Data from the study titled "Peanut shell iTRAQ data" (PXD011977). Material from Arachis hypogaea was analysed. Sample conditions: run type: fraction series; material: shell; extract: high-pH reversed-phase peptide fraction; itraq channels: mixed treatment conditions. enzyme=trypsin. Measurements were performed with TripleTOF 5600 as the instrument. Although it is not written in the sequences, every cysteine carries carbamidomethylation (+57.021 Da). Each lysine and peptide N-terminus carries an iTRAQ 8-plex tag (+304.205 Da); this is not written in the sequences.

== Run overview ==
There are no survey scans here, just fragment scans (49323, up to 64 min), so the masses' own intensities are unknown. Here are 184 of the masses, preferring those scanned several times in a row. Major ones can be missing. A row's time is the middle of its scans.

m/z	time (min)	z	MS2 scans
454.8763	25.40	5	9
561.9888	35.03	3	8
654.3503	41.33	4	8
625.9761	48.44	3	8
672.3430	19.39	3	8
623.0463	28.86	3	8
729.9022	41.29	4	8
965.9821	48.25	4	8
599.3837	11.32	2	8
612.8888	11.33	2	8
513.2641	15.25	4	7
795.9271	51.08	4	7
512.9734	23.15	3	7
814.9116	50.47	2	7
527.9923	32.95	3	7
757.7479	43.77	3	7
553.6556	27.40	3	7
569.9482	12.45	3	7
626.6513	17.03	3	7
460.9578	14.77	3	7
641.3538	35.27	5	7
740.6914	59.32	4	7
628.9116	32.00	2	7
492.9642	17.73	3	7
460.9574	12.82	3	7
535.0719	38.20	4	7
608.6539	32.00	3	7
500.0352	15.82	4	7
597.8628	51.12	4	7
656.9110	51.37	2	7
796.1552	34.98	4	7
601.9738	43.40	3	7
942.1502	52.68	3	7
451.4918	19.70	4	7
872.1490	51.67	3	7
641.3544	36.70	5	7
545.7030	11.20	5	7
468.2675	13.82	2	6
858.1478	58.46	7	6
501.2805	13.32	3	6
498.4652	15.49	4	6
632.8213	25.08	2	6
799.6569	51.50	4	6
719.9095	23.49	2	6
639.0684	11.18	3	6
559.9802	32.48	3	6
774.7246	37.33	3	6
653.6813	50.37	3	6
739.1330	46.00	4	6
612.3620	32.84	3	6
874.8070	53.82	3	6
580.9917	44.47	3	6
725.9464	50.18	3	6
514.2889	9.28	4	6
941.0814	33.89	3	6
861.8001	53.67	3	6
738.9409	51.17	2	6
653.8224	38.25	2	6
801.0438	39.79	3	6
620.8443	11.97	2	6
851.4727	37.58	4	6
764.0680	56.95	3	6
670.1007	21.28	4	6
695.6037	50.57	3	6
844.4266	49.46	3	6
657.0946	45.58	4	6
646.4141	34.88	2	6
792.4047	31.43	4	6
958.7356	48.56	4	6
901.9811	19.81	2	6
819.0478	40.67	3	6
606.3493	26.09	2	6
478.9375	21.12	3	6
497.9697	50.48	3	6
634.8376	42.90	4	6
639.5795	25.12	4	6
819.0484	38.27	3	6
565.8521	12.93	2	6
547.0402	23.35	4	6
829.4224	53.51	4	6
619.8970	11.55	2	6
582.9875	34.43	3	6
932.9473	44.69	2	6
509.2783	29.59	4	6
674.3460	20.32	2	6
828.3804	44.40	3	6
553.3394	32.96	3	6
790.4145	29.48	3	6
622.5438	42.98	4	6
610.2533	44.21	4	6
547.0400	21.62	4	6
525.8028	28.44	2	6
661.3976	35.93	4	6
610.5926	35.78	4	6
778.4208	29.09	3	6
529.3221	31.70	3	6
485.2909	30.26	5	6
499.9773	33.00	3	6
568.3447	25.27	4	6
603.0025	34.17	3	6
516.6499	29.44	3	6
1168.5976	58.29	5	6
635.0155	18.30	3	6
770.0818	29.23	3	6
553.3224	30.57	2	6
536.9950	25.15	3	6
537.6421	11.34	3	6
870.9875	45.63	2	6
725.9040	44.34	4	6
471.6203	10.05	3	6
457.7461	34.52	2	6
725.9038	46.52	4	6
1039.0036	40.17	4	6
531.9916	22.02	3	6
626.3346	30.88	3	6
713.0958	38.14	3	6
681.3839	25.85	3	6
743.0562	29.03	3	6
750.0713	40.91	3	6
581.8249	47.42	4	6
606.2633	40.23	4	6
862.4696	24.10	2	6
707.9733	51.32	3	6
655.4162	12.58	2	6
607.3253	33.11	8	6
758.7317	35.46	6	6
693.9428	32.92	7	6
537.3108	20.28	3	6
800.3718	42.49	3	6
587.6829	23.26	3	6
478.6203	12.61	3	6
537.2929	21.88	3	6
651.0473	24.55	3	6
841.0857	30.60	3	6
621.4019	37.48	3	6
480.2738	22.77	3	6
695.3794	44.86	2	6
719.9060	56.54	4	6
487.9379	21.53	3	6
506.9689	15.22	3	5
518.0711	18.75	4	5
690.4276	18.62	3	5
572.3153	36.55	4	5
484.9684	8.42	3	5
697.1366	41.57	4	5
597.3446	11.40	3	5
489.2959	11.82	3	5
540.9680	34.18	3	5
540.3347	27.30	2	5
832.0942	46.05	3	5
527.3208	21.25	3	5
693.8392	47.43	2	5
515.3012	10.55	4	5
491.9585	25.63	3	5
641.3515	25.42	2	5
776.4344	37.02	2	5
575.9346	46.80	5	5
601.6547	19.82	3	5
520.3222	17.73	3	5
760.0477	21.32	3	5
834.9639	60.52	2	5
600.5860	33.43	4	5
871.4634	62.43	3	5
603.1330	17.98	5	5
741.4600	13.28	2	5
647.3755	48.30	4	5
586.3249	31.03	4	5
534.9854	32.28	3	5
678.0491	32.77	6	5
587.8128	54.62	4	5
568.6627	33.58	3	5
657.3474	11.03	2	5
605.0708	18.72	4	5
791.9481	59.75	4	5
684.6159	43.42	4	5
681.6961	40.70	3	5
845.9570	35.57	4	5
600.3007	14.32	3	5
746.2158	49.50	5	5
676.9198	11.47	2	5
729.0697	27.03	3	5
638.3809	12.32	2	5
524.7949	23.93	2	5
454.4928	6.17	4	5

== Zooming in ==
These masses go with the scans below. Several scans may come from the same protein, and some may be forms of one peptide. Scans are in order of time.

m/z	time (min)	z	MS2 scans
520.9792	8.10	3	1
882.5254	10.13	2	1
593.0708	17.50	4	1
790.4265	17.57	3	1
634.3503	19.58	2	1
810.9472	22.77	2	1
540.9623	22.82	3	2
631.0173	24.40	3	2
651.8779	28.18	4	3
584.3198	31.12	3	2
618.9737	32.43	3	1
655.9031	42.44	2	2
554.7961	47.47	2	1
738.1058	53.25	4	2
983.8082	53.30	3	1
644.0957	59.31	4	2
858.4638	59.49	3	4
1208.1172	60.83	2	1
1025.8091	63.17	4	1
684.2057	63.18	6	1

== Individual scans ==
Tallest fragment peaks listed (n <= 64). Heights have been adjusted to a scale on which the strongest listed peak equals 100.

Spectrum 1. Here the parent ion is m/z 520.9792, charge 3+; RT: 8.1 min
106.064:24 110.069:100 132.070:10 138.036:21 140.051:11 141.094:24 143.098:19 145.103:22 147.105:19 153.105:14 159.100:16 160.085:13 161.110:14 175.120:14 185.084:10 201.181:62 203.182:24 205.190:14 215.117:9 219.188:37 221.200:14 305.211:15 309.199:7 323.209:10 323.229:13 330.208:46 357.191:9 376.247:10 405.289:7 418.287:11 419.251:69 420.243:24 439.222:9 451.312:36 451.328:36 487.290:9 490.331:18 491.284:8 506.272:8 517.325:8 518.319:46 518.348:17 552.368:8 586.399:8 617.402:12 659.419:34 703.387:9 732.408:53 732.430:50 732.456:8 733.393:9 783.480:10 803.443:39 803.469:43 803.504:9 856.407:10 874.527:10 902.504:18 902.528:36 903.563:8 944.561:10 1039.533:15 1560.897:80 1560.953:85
Fragment matches:
451.312	y1
659.419	y3
330.208	y3^2
944.561	y6
419.251	b1
518.319	b2
617.402	b3
732.430	b4
803.469	b5
902.528	b6
490.331	a2
110.069	imm. H
Possible identities:
1. NVVDAVHAK - 99%
From: NADH:flavin oxidoreductase/NADH oxidase N-terminal domain-containing protein (Ahy_Scaffold9g108598, A0A444WMX5)

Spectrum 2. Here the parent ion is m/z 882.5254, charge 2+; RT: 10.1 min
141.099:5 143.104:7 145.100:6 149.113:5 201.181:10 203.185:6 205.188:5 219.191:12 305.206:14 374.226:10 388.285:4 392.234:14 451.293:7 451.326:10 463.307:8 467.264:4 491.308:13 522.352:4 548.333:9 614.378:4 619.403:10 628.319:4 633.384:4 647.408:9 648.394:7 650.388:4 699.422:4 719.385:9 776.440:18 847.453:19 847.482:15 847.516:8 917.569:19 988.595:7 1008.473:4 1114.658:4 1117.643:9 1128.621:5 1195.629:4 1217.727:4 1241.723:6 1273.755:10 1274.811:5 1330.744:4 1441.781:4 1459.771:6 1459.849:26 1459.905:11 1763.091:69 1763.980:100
Fragment matches:
451.326	y1
522.352	y2
917.569	y6
988.595	y7
1117.643	y8
1273.755	y10
491.308	b2
548.333	b3
647.408	b4
776.440	b5
847.482	b6
1114.658	b9
633.384	y3-NH3
619.403	a4
Possible identities:
1. SVGVEAPAVQAK - 99%
From: SAM domain-containing protein (Ahy_A09g045691, A0A445BMX8)

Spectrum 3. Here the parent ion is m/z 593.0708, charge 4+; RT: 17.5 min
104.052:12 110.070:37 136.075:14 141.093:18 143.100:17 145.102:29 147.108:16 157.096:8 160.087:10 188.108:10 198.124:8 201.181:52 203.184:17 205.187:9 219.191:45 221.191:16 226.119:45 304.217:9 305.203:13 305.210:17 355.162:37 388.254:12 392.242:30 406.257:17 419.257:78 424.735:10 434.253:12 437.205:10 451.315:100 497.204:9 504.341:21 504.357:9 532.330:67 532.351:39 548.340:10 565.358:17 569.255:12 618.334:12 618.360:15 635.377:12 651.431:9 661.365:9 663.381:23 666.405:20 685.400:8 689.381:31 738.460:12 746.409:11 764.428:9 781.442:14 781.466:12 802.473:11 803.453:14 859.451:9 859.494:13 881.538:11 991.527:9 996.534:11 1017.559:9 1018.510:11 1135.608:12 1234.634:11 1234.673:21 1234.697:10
Fragment matches:
451.315	y1
565.358	y2
666.405	y3
781.442	y4
1234.673	y8
419.257	b1
532.330	b2
663.381	b3
1135.608	b8
548.340	y2-NH3
991.527	y6-H2O
1018.510	b7-H2O
504.341	a2
635.377	a3
355.162	int(PQE)
569.255	int(PQEVD)
104.052	imm. M
305.210	intact tag
Possible identities:
1. NLMQGSTVPQEVDTNK - 99%
From: Transmembrane 9 superfamily member (Ahy_A09g046214, A0A445BP50)

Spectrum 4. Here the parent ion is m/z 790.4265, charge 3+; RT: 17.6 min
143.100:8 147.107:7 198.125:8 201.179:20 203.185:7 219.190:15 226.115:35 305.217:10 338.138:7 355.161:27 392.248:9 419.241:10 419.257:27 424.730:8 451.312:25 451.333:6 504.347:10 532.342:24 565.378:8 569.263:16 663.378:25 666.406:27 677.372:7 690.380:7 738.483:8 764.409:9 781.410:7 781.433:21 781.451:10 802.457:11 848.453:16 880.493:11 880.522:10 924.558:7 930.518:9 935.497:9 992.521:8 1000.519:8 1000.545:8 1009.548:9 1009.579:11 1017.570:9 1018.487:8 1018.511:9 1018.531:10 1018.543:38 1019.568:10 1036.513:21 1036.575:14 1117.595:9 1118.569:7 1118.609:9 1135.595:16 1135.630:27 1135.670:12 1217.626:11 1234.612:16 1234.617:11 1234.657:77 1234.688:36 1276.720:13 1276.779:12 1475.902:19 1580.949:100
The same neutral mass as scan 3, in a different charge state and at about the same time. Shared peaks include that scan's b1, b2, b3, b8, y1, y3, y4 and y8.
Fragment matches:
451.312	y1
666.406	y3
781.433	y4
880.493	y5
1009.548	y6
1234.657	y8
419.257	b1
532.342	b2
663.378	b3
848.453	b5
935.497	b6
1135.595	b8
764.409	y4-NH3
992.521	y6-NH3
1217.626	y8-NH3
781.410	y12-NH3^2
1018.531	b7-H2O
1117.595	b8-H2O
1118.569	b8-NH3
504.347	a2
355.161	int(PQE)
Possible identities:
1. NLMQGSTVPQEVDTNK - 99%
From: Transmembrane 9 superfamily member (Ahy_A09g046214, A0A445BP50)

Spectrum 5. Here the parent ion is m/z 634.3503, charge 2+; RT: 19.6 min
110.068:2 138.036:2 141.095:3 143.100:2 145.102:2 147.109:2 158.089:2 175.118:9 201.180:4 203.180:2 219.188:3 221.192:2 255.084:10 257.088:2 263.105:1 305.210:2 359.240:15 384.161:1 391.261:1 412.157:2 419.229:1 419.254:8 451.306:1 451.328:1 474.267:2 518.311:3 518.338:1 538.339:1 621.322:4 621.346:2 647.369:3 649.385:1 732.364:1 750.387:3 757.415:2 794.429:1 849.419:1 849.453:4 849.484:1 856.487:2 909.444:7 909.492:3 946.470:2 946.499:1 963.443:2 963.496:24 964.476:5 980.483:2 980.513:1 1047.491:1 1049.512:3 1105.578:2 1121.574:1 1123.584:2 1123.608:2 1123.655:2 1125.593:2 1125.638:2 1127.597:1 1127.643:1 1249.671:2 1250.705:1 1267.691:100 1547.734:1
Fragment matches:
175.118	y1
359.240	y3
474.267	y4
621.346	y5
750.387	y6
849.453	y7
419.254	b1
647.369	b3
794.429	b4
909.444	b5
980.513	b6
732.364	y6-H2O
391.261	a1
1267.691	precursor
Possible identities:
1. NVEFDALR - 99%
From: ATP synthase subunit gamma (Ahy_A10g047851, A0A445B3M2)

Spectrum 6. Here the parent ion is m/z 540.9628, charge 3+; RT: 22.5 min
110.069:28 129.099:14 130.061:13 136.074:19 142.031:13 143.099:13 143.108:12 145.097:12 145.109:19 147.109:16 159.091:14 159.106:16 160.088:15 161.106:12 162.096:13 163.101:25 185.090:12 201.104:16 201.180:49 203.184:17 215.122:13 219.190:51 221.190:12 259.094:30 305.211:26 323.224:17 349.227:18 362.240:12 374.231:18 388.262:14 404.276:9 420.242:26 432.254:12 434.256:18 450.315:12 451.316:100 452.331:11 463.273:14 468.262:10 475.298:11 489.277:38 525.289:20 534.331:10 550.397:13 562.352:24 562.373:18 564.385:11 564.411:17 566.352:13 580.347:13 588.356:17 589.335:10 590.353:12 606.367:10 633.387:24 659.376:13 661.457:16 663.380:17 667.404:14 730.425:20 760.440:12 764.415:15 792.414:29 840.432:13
Fragment matches:
432.254	y4
489.277	y5
588.356	y6
659.376	y7
730.425	y8
420.242	b1
792.414	b5
764.415	a5
Possible identities:
1. DVSGEVAAVGASVR - 90%
From: Enoyl reductase (ER) domain-containing protein (Ahy_B08g092495, A0A444Y3Z9)

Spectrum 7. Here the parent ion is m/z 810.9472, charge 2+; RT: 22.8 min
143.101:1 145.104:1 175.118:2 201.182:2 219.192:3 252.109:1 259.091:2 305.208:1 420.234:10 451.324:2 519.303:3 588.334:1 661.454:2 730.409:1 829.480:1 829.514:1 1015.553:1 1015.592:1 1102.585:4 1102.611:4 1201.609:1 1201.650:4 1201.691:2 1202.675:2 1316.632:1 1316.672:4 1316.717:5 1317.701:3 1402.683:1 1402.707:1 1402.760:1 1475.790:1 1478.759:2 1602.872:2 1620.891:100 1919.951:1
Fragment matches:
175.118	y1
730.409	y8
829.480	y9
1015.553	y11
1102.585	y12
1201.650	y13
420.234	b1
519.303	b2
588.334	b3-H2O
305.208	intact tag
Possible identities:
1. DVSGEVAAVGASVR - 90%
From: Enoyl reductase (ER) domain-containing protein (Ahy_B08g092495, A0A444Y3Z9)

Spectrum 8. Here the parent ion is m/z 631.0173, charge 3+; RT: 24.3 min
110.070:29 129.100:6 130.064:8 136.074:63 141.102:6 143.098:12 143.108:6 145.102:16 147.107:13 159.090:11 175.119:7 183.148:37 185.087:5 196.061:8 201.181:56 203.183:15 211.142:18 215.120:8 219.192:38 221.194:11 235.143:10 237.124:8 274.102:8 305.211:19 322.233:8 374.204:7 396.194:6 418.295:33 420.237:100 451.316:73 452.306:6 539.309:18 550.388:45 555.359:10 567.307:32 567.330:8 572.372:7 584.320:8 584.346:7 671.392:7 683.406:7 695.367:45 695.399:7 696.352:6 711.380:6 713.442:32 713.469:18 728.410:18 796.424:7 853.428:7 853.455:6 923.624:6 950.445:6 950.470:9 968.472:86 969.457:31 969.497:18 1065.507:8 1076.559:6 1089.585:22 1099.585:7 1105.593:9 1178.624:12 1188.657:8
Fragment matches:
451.316	y1
550.388	y2
713.442	y3
420.237	b1
567.307	b2
695.367	b3
796.424	b4
853.428	b5
968.472	b6
1065.507	b7
950.445	b6-H2O
539.309	a2
183.148	int(PL-CO)
211.142	int(PL)
274.102	int(TGD)
374.204	int(PLY)
136.074	imm. Y
305.211	intact tag
Possible identities:
1. DFQTGDPLYVK - 99%
From: Transmembrane 9 superfamily member (Ahy_A09g046214, A0A445BP50)

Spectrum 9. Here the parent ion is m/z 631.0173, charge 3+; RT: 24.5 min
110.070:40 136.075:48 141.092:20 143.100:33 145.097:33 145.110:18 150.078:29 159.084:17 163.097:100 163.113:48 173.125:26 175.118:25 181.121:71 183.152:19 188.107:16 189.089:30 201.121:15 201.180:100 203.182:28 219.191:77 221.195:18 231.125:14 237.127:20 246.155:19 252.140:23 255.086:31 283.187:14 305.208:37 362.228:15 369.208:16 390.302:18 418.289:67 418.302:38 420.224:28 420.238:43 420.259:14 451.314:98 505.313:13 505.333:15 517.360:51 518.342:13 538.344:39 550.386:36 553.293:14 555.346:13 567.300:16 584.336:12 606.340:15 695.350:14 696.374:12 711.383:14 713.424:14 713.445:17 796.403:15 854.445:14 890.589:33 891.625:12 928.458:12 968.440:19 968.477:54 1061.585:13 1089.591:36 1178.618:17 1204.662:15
Same precursor as scan 8 and at about the same time. The peaks in common include scan 8's b1, b2, b3, b6, y1, y2 and y3.
Fragment matches:
451.314	y1
550.386	y2
713.445	y3
420.238	b1
567.300	b2
695.350	b3
796.403	b4
968.477	b6
1178.618	b8
136.075	imm. Y
Possible identities:
1. DFQTGDPLYVK - 99%
From: Transmembrane 9 superfamily member (Ahy_A09g046214, A0A445BP50)

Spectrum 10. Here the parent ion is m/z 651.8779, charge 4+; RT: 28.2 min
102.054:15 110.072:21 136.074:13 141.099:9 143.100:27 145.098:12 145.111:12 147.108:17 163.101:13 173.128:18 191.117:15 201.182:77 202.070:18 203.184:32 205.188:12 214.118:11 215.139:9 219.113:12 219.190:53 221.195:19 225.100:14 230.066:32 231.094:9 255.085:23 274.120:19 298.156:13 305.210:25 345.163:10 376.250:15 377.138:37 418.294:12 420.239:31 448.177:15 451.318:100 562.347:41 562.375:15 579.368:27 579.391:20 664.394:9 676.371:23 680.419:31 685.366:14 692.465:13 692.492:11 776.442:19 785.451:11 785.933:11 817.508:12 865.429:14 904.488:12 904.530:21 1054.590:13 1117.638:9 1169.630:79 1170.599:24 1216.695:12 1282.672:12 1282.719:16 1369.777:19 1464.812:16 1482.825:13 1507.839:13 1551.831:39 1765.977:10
Fragment matches:
451.318	y1
579.368	y2
692.465	y3
420.239	b1
1054.590	b4
1169.630	b5
1282.719	b6
685.366	b7^2
1482.825	b8
562.347	y2-NH3
904.530	y5-H2O
676.371	b7-H2O^2
1464.812	b8-H2O
1551.831	b9-H2O
776.442	b9-H2O^2
1765.977	b11-H2O
102.054	imm. E
305.210	intact tag
Possible identities:
1. DSKDDISLSITELQK - 99%
From: ATP synthase subunit gamma (Ahy_A10g047851, A0A445B3M2)

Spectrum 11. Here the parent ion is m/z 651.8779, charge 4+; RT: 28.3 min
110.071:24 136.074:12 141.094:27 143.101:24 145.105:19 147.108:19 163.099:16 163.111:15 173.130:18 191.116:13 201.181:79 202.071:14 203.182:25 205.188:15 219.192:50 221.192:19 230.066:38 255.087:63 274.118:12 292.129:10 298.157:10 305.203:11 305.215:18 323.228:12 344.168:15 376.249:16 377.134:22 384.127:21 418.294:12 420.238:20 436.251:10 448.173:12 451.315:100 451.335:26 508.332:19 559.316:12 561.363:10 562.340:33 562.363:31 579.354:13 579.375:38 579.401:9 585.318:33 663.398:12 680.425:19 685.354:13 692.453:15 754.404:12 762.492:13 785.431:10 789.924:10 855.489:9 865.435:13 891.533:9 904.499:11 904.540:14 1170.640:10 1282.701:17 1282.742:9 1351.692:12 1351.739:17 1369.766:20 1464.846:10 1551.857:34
Same precursor as scan 10 and at about the same time. Recurring here: scan 10's b1, b6, y1, y2 and y3.
Fragment matches:
451.315	y1
579.375	y2
692.453	y3
420.238	b1
585.318	b5^2
1282.701	b6
785.431	b9^2
561.363	y2-H2O
562.340	y2-NH3
904.540	y5-H2O
1351.739	b7-H2O
1551.857	b9-H2O
Possible identities:
1. DSKDDISLSITELQK - 99%
From: ATP synthase subunit gamma (Ahy_A10g047851, A0A445B3M2)

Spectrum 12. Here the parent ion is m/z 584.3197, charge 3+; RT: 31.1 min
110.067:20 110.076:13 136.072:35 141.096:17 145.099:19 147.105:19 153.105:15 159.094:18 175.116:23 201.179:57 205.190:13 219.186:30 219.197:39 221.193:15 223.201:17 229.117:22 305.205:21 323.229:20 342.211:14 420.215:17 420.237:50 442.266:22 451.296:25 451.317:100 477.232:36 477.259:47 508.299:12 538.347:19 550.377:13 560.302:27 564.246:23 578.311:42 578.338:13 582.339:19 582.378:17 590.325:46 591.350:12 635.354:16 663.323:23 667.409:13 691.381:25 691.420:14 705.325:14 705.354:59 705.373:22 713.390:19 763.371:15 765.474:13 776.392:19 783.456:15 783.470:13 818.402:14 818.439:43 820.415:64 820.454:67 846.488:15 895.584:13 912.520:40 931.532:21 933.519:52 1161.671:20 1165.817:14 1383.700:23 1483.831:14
Fragment matches:
175.116	y1
420.215	y4
477.232	y5
590.325	y6
705.354	y7
818.439	y8
931.532	y9
420.237	b1
477.259	b2
578.311	b3
691.381	b4
933.519	b6
560.302	b3-H2O
Possible identities:
1. DGTIEIIDIGSGTR - 99%
From: Small-subunit processome Utp12 domain-containing protein (Ahy_A06g028385, A0A445CR25)

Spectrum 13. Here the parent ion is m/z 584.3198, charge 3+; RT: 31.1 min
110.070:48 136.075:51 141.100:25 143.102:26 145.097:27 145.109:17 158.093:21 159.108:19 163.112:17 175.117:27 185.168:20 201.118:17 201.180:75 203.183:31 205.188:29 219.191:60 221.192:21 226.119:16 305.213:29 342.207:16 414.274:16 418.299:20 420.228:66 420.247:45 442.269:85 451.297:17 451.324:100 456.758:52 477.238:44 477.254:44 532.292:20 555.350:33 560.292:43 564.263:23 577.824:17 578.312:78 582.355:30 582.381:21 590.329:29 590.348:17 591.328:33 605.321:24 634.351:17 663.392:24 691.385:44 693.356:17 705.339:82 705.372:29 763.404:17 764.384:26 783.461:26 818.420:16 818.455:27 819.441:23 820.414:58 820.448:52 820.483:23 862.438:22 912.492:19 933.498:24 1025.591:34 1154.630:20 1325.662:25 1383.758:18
Same precursor as scan 12 and at about the same time. Recurring here: scan 12's b1, b2, b3, b4, y1, y5, y6 and y7.
Fragment matches:
175.117	y1
420.228	y4
477.238	y5
590.329	y6
705.339	y7
420.247	b1
477.254	b2
578.312	b3
691.385	b4
820.448	b5
158.093	y1-NH3
560.292	b3-H2O
305.213	intact tag
Possible identities:
1. DGTIEIIDIGSGTR - 99%
From: Small-subunit processome Utp12 domain-containing protein (Ahy_A06g028385, A0A445CR25)

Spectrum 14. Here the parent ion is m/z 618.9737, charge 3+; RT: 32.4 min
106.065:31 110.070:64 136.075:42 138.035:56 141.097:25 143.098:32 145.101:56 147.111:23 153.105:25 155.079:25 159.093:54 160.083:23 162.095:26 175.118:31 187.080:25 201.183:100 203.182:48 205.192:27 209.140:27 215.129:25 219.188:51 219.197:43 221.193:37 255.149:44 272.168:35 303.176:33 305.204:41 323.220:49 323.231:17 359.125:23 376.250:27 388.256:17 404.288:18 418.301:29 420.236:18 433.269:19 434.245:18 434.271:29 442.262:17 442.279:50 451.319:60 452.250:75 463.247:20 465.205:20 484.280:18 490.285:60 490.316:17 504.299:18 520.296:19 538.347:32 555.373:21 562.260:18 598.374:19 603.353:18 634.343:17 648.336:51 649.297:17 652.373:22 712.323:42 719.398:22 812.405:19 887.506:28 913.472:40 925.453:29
Fragment matches:
175.118	y1
272.168	y2
442.279	y4
913.472	y8
452.250	b1
712.323	b3
255.149	y2-NH3
652.373	y6-NH3
Possible identities:
1. M[Oxidation]MEVMDENLGLPR - 95%
From: aminocyclopropanecarboxylate oxidase (Ahy_A07g033775, A0A445CAG0)

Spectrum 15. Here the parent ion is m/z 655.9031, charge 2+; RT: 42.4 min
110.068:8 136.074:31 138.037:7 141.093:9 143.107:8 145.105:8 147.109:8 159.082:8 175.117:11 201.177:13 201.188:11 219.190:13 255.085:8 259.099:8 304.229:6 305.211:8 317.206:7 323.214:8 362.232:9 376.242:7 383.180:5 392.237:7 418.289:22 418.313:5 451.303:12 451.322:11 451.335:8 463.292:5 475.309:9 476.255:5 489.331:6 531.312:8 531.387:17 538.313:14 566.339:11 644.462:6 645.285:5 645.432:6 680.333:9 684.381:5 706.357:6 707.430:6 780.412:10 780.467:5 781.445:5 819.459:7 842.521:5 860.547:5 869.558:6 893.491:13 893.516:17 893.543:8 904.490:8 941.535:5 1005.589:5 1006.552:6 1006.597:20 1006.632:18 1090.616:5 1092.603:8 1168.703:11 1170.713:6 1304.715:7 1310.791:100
Fragment matches:
175.117	y1
780.412	y6
893.516	y7
418.289	b1
531.387	b2
644.462	b3
860.547	b5
842.521	b5-H2O
1005.589	b6-H2O
1310.791	precursor
136.074	imm. Y
305.211	intact tag
Possible identities:
1. LLIESYLR - 95%
From: Pentatricopeptide repeat-containing protein (Ahy_B09g096424, A0A444XKH5)

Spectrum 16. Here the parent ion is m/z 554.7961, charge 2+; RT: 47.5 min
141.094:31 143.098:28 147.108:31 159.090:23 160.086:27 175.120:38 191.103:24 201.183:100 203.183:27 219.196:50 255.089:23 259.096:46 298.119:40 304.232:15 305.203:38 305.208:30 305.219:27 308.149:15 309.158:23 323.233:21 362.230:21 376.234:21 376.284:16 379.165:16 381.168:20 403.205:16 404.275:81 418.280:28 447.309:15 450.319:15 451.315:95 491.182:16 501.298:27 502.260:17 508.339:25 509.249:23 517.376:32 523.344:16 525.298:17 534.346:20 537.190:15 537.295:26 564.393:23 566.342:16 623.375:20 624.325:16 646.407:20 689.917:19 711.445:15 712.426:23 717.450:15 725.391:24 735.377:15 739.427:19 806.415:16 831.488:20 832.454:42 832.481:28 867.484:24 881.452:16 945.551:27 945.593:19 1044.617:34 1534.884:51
Fragment matches: nothing assigned
Possible identities: unknown

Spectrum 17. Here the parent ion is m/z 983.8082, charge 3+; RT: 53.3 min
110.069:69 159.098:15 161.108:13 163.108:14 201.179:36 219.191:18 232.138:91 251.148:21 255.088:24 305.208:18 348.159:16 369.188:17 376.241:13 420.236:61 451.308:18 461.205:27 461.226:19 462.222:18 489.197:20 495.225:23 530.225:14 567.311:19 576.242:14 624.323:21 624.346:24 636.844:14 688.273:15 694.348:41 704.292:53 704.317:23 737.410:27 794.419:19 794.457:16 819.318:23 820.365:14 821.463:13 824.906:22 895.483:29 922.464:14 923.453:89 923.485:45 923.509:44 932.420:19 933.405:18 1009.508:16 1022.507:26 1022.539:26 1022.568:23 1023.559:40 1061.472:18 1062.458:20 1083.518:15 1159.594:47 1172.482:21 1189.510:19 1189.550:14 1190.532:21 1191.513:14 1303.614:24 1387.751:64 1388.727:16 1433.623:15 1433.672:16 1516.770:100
Fragment matches:
232.138	y2
461.205	y4
576.242	y5
704.292	y6
819.318	y7
932.420	y8
1189.510	y10
1433.623	y12
420.236	b1
567.311	b2
624.323	b3
737.410	b4
794.419	b5
923.485	b6
1022.539	b7
1159.594	b8
636.844	b9^2
694.348	b10^2
1516.770	b11
1009.508	b15^2
1172.482	y10-NH3
895.483	a6
251.148	int(HL)
489.197	int(LDEM)
110.069	imm. H
Possible identities:
1. DFGLGEVHLDEMIQEIDQDNDGR - 99%
From: non-specific serine/threonine protein kinase (Ahy_B09g099165, A0A444XT22)

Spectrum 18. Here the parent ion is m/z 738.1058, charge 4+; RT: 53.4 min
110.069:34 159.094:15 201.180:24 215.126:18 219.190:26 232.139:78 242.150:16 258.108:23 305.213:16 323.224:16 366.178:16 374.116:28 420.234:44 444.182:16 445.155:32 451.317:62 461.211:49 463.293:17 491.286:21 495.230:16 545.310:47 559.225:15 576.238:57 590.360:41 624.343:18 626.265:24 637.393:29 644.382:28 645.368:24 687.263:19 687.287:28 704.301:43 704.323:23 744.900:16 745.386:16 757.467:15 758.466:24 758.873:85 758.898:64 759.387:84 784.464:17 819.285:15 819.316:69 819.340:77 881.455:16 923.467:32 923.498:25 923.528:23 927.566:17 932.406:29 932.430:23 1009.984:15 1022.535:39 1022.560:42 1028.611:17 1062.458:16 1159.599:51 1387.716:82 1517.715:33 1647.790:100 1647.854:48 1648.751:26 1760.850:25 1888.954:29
The same neutral mass as scan 17, in a different charge state and at about the same time. Shared peaks include that scan's b7, b8, y2, y4, y5, y6, y7 and y8.
Fragment matches:
232.139	y2
461.211	y4
576.238	y5
704.301	y6
819.316	y7
932.406	y8
420.234	b1
923.467	b6
1022.535	b7
1159.599	b8
1387.716	b10
758.873	b11^2
1647.790	b12
1760.850	b13
1888.954	b14
444.182	y4-NH3
687.263	y6-NH3
242.150	int(IQ)
258.108	int(QE)
110.069	imm. H
305.213	intact tag
Possible identities:
1. DFGLGEVHLDEMIQEIDQDNDGR - 99%
From: non-specific serine/threonine protein kinase (Ahy_B09g099165, A0A444XT22)

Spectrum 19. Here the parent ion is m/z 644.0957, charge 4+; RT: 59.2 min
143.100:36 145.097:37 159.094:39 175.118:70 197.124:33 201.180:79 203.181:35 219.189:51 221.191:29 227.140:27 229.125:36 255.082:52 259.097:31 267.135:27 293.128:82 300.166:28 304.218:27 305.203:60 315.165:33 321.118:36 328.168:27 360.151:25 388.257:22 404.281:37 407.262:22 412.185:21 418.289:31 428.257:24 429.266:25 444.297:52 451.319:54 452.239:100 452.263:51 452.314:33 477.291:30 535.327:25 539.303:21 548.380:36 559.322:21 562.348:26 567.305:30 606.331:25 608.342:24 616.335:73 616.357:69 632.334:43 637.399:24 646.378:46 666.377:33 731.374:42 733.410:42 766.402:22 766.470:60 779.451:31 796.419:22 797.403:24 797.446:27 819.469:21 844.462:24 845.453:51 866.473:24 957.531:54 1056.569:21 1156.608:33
Fragment matches:
175.118	y1
444.297	y4
559.322	y5
616.335	y6
731.374	y7
844.462	y8
957.531	y9
452.239	b1
797.403	b4
300.166	y6-NH3^2
632.334	b3-H2O
733.410	b4-CH4SO
Possible identities:
1. M[Oxidation]PTFFETFPVVLIDGDGIVR - 90%
From: Photosystem II CP47 reaction center protein (psbB, A0A191UJ98)

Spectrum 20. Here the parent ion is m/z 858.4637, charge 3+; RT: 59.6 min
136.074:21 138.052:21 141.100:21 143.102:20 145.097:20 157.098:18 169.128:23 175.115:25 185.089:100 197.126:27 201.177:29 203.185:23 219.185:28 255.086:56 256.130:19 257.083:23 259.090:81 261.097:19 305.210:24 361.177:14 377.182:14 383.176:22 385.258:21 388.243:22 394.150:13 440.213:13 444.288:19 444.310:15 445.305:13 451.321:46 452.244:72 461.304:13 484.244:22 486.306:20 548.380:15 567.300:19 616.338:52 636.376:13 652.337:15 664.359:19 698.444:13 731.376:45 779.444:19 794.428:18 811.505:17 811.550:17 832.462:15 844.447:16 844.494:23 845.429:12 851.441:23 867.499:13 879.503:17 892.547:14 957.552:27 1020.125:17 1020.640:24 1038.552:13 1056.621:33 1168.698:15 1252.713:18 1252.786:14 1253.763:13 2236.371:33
The same neutral mass as scan 19, at another charge and at about the same time. The peaks in common include that scan's b1, y1, y4, y6, y7, y8 and y9.
Fragment matches:
175.115	y1
444.288	y4
616.338	y6
731.376	y7
844.447	y8
957.552	y9
1056.621	y10
1252.713	y12
452.244	b1
305.210	intact tag
Possible identities:
1. M[Oxidation]PTFFETFPVVLIDGDGIVR - 90%
From: Photosystem II CP47 reaction center protein (psbB, A0A191UJ98)

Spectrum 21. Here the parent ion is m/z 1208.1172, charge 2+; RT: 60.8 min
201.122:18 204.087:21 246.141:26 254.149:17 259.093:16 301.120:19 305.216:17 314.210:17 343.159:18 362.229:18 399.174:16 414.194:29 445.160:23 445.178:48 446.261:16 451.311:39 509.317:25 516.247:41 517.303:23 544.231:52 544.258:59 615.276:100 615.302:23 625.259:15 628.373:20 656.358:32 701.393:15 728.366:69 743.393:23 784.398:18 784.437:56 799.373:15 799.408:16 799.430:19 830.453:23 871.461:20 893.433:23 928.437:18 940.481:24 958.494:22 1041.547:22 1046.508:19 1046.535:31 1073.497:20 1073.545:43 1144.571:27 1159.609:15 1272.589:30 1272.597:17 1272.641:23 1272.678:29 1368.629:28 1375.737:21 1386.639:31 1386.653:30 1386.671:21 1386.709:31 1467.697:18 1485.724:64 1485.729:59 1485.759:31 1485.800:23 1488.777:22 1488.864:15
Fragment matches:
246.141	y2
446.261	y4
517.303	y5
362.229	b1
784.437	b5
871.461	b6
958.494	b7
1144.571	b9
1272.597	b10
1386.653	b11
1485.729	b12
940.481	b7-H2O
1368.629	b11-H2O
1467.697	b12-H2O
628.373	a3
314.210	int(SLL)
343.159	int(NDI)
Possible identities:
1. GFFGASSDAQNVANDIASLLN - 99%
From: Flavin-containing monooxygenase (Ahy_B06g080483, A0A444YI42)

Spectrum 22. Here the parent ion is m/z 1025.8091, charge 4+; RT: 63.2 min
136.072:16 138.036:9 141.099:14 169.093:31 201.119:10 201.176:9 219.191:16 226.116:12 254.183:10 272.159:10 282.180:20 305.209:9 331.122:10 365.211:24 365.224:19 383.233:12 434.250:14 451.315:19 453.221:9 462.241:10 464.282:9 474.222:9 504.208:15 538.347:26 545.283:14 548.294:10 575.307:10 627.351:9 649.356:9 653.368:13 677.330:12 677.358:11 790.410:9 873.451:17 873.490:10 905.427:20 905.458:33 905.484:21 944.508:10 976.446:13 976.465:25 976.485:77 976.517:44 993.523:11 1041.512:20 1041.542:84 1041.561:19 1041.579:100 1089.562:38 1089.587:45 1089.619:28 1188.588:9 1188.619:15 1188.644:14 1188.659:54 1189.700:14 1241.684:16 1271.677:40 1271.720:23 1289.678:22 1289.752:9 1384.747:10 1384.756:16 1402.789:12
Fragment matches:
451.315	y1
538.347	y2
653.368	y3
873.451	y5
944.508	y6
1041.561	y7
1241.684	y9
434.250	b1
548.294	b2
677.330	b3
790.410	b4
905.458	b5
976.485	b6
1089.562	b7
1188.644	b8
1289.678	b9
1402.789	b10
1089.619	y19-H2O^2
1271.677	b9-H2O
1384.756	b10-H2O
649.356	a3
226.116	int(PAG)
272.159	int(TIG)
282.180	int(PAI)
331.122	int(GSDA)
504.208	int(PAGYD)
136.072	imm. Y
305.209	intact tag
Possible identities:
1. ENELDALVTIGSDAATVLAIGGYPAITVPAGYDSK - 99%
From: Amidase domain-containing protein (Ahy_A03g016451, A0A445E3H1)

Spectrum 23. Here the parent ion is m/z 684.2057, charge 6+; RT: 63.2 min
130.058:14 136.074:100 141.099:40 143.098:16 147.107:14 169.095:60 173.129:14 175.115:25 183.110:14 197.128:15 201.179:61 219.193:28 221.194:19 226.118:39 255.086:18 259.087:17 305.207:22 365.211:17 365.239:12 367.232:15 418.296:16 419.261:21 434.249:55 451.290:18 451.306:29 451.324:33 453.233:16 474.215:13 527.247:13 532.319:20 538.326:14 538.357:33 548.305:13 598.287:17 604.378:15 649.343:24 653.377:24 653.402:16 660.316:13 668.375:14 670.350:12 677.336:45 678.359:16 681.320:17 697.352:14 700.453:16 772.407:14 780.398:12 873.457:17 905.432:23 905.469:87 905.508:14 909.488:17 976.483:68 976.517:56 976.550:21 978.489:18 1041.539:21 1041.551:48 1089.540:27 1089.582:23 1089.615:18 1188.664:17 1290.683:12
Same neutral mass as scan 22, at another charge and at about the same time. Recurring here: scan 22's b6, b7, b8, y1, y2, y3, y5 and y7.
Fragment matches:
451.324	y1
538.357	y2
653.377	y3
873.457	y5
1041.551	y7
434.249	b1
548.305	b2
677.336	b3
905.469	b5
976.483	b6
1089.582	b7
1188.664	b8
1089.615	y19-H2O^2
660.316	b3-NH3
772.407	b4-H2O
649.343	a3
226.118	int(PAG)
136.074	imm. Y
Possible identities:
1. ENELDALVTIGSDAATVLAIGGYPAITVPAGYDSK - 90%
From: Amidase domain-containing protein (Ahy_A03g016451, A0A445E3H1)

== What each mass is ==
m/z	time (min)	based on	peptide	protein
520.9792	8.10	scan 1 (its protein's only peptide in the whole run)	NVVDAVHAK	NADH:flavin oxidoreductase/NADH oxidase N-terminal domain-containing protein (A0A444WMX5) (rests on one peptide)
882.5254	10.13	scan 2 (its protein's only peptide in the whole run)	SVGVEAPAVQAK	SAM domain-containing protein (A0A445BMX8) (rests on one peptide)
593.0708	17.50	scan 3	NLMQGSTVPQEVDTNK	Transmembrane 9 superfamily member (A0A445BP50)
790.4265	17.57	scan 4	NLMQGSTVPQEVDTNK	Transmembrane 9 superfamily member (A0A445BP50)
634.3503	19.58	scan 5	NVEFDALR	ATP synthase subunit gamma (A0A445B3M2)
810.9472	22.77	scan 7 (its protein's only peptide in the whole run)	DVSGEVAAVGASVR	Enoyl reductase (ER) domain-containing protein (A0A444Y3Z9) (rests on one peptide)
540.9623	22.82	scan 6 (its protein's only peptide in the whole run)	DVSGEVAAVGASVR	Enoyl reductase (ER) domain-containing protein (A0A444Y3Z9) (rests on one peptide)
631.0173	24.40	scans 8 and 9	DFQTGDPLYVK	Transmembrane 9 superfamily member (A0A445BP50)
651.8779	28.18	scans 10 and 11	DSKDDISLSITELQK	ATP synthase subunit gamma (A0A445B3M2)
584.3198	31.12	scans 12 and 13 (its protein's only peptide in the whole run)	DGTIEIIDIGSGTR	Small-subunit processome Utp12 domain-containing protein (A0A445CR25) (rests on one peptide)
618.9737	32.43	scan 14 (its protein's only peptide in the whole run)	M[Oxidation]MEVMDENLGLPR	aminocyclopropanecarboxylate oxidase (A0A445CAG0) (rests on one peptide)
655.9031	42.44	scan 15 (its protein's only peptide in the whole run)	LLIESYLR	Pentatricopeptide repeat-containing protein (A0A444XKH5) (rests on one peptide)
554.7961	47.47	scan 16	unlabelled	-
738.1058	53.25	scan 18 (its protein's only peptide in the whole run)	DFGLGEVHLDEMIQEIDQDNDGR	non-specific serine/threonine protein kinase (A0A444XT22) (rests on one peptide)
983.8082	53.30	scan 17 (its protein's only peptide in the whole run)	DFGLGEVHLDEMIQEIDQDNDGR	non-specific serine/threonine protein kinase (A0A444XT22) (rests on one peptide)
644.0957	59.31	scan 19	M[Oxidation]PTFFETFPVVLIDGDGIVR	psbB
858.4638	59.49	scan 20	M[Oxidation]PTFFETFPVVLIDGDGIVR	psbB
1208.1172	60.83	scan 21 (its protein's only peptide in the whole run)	GFFGASSDAQNVANDIASLLN	Flavin-containing monooxygenase (A0A444YI42) (rests on one peptide)
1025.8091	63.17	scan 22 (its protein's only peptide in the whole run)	ENELDALVTIGSDAATVLAIGGYPAITVPAGYDSK	Amidase domain-containing protein (A0A445E3H1) (rests on one peptide)
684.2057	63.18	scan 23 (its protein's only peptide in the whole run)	ENELDALVTIGSDAATVLAIGGYPAITVPAGYDSK	Amidase domain-containing protein (A0A445E3H1) (rests on one peptide)

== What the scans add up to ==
- Scans 3, 4, 8 and 9: 2 peptides of Transmembrane 9 superfamily member (Ahy_A09g046214, A0A445BP50). These scans cover residues 35-45 and 228-243 of its 639 residues.
- Scans 5, 10 and 11: 2 peptides of ATP synthase subunit gamma (Ahy_A10g047851, A0A445B3M2). These scans cover residues 156-170 and 188-195 of its 321 residues.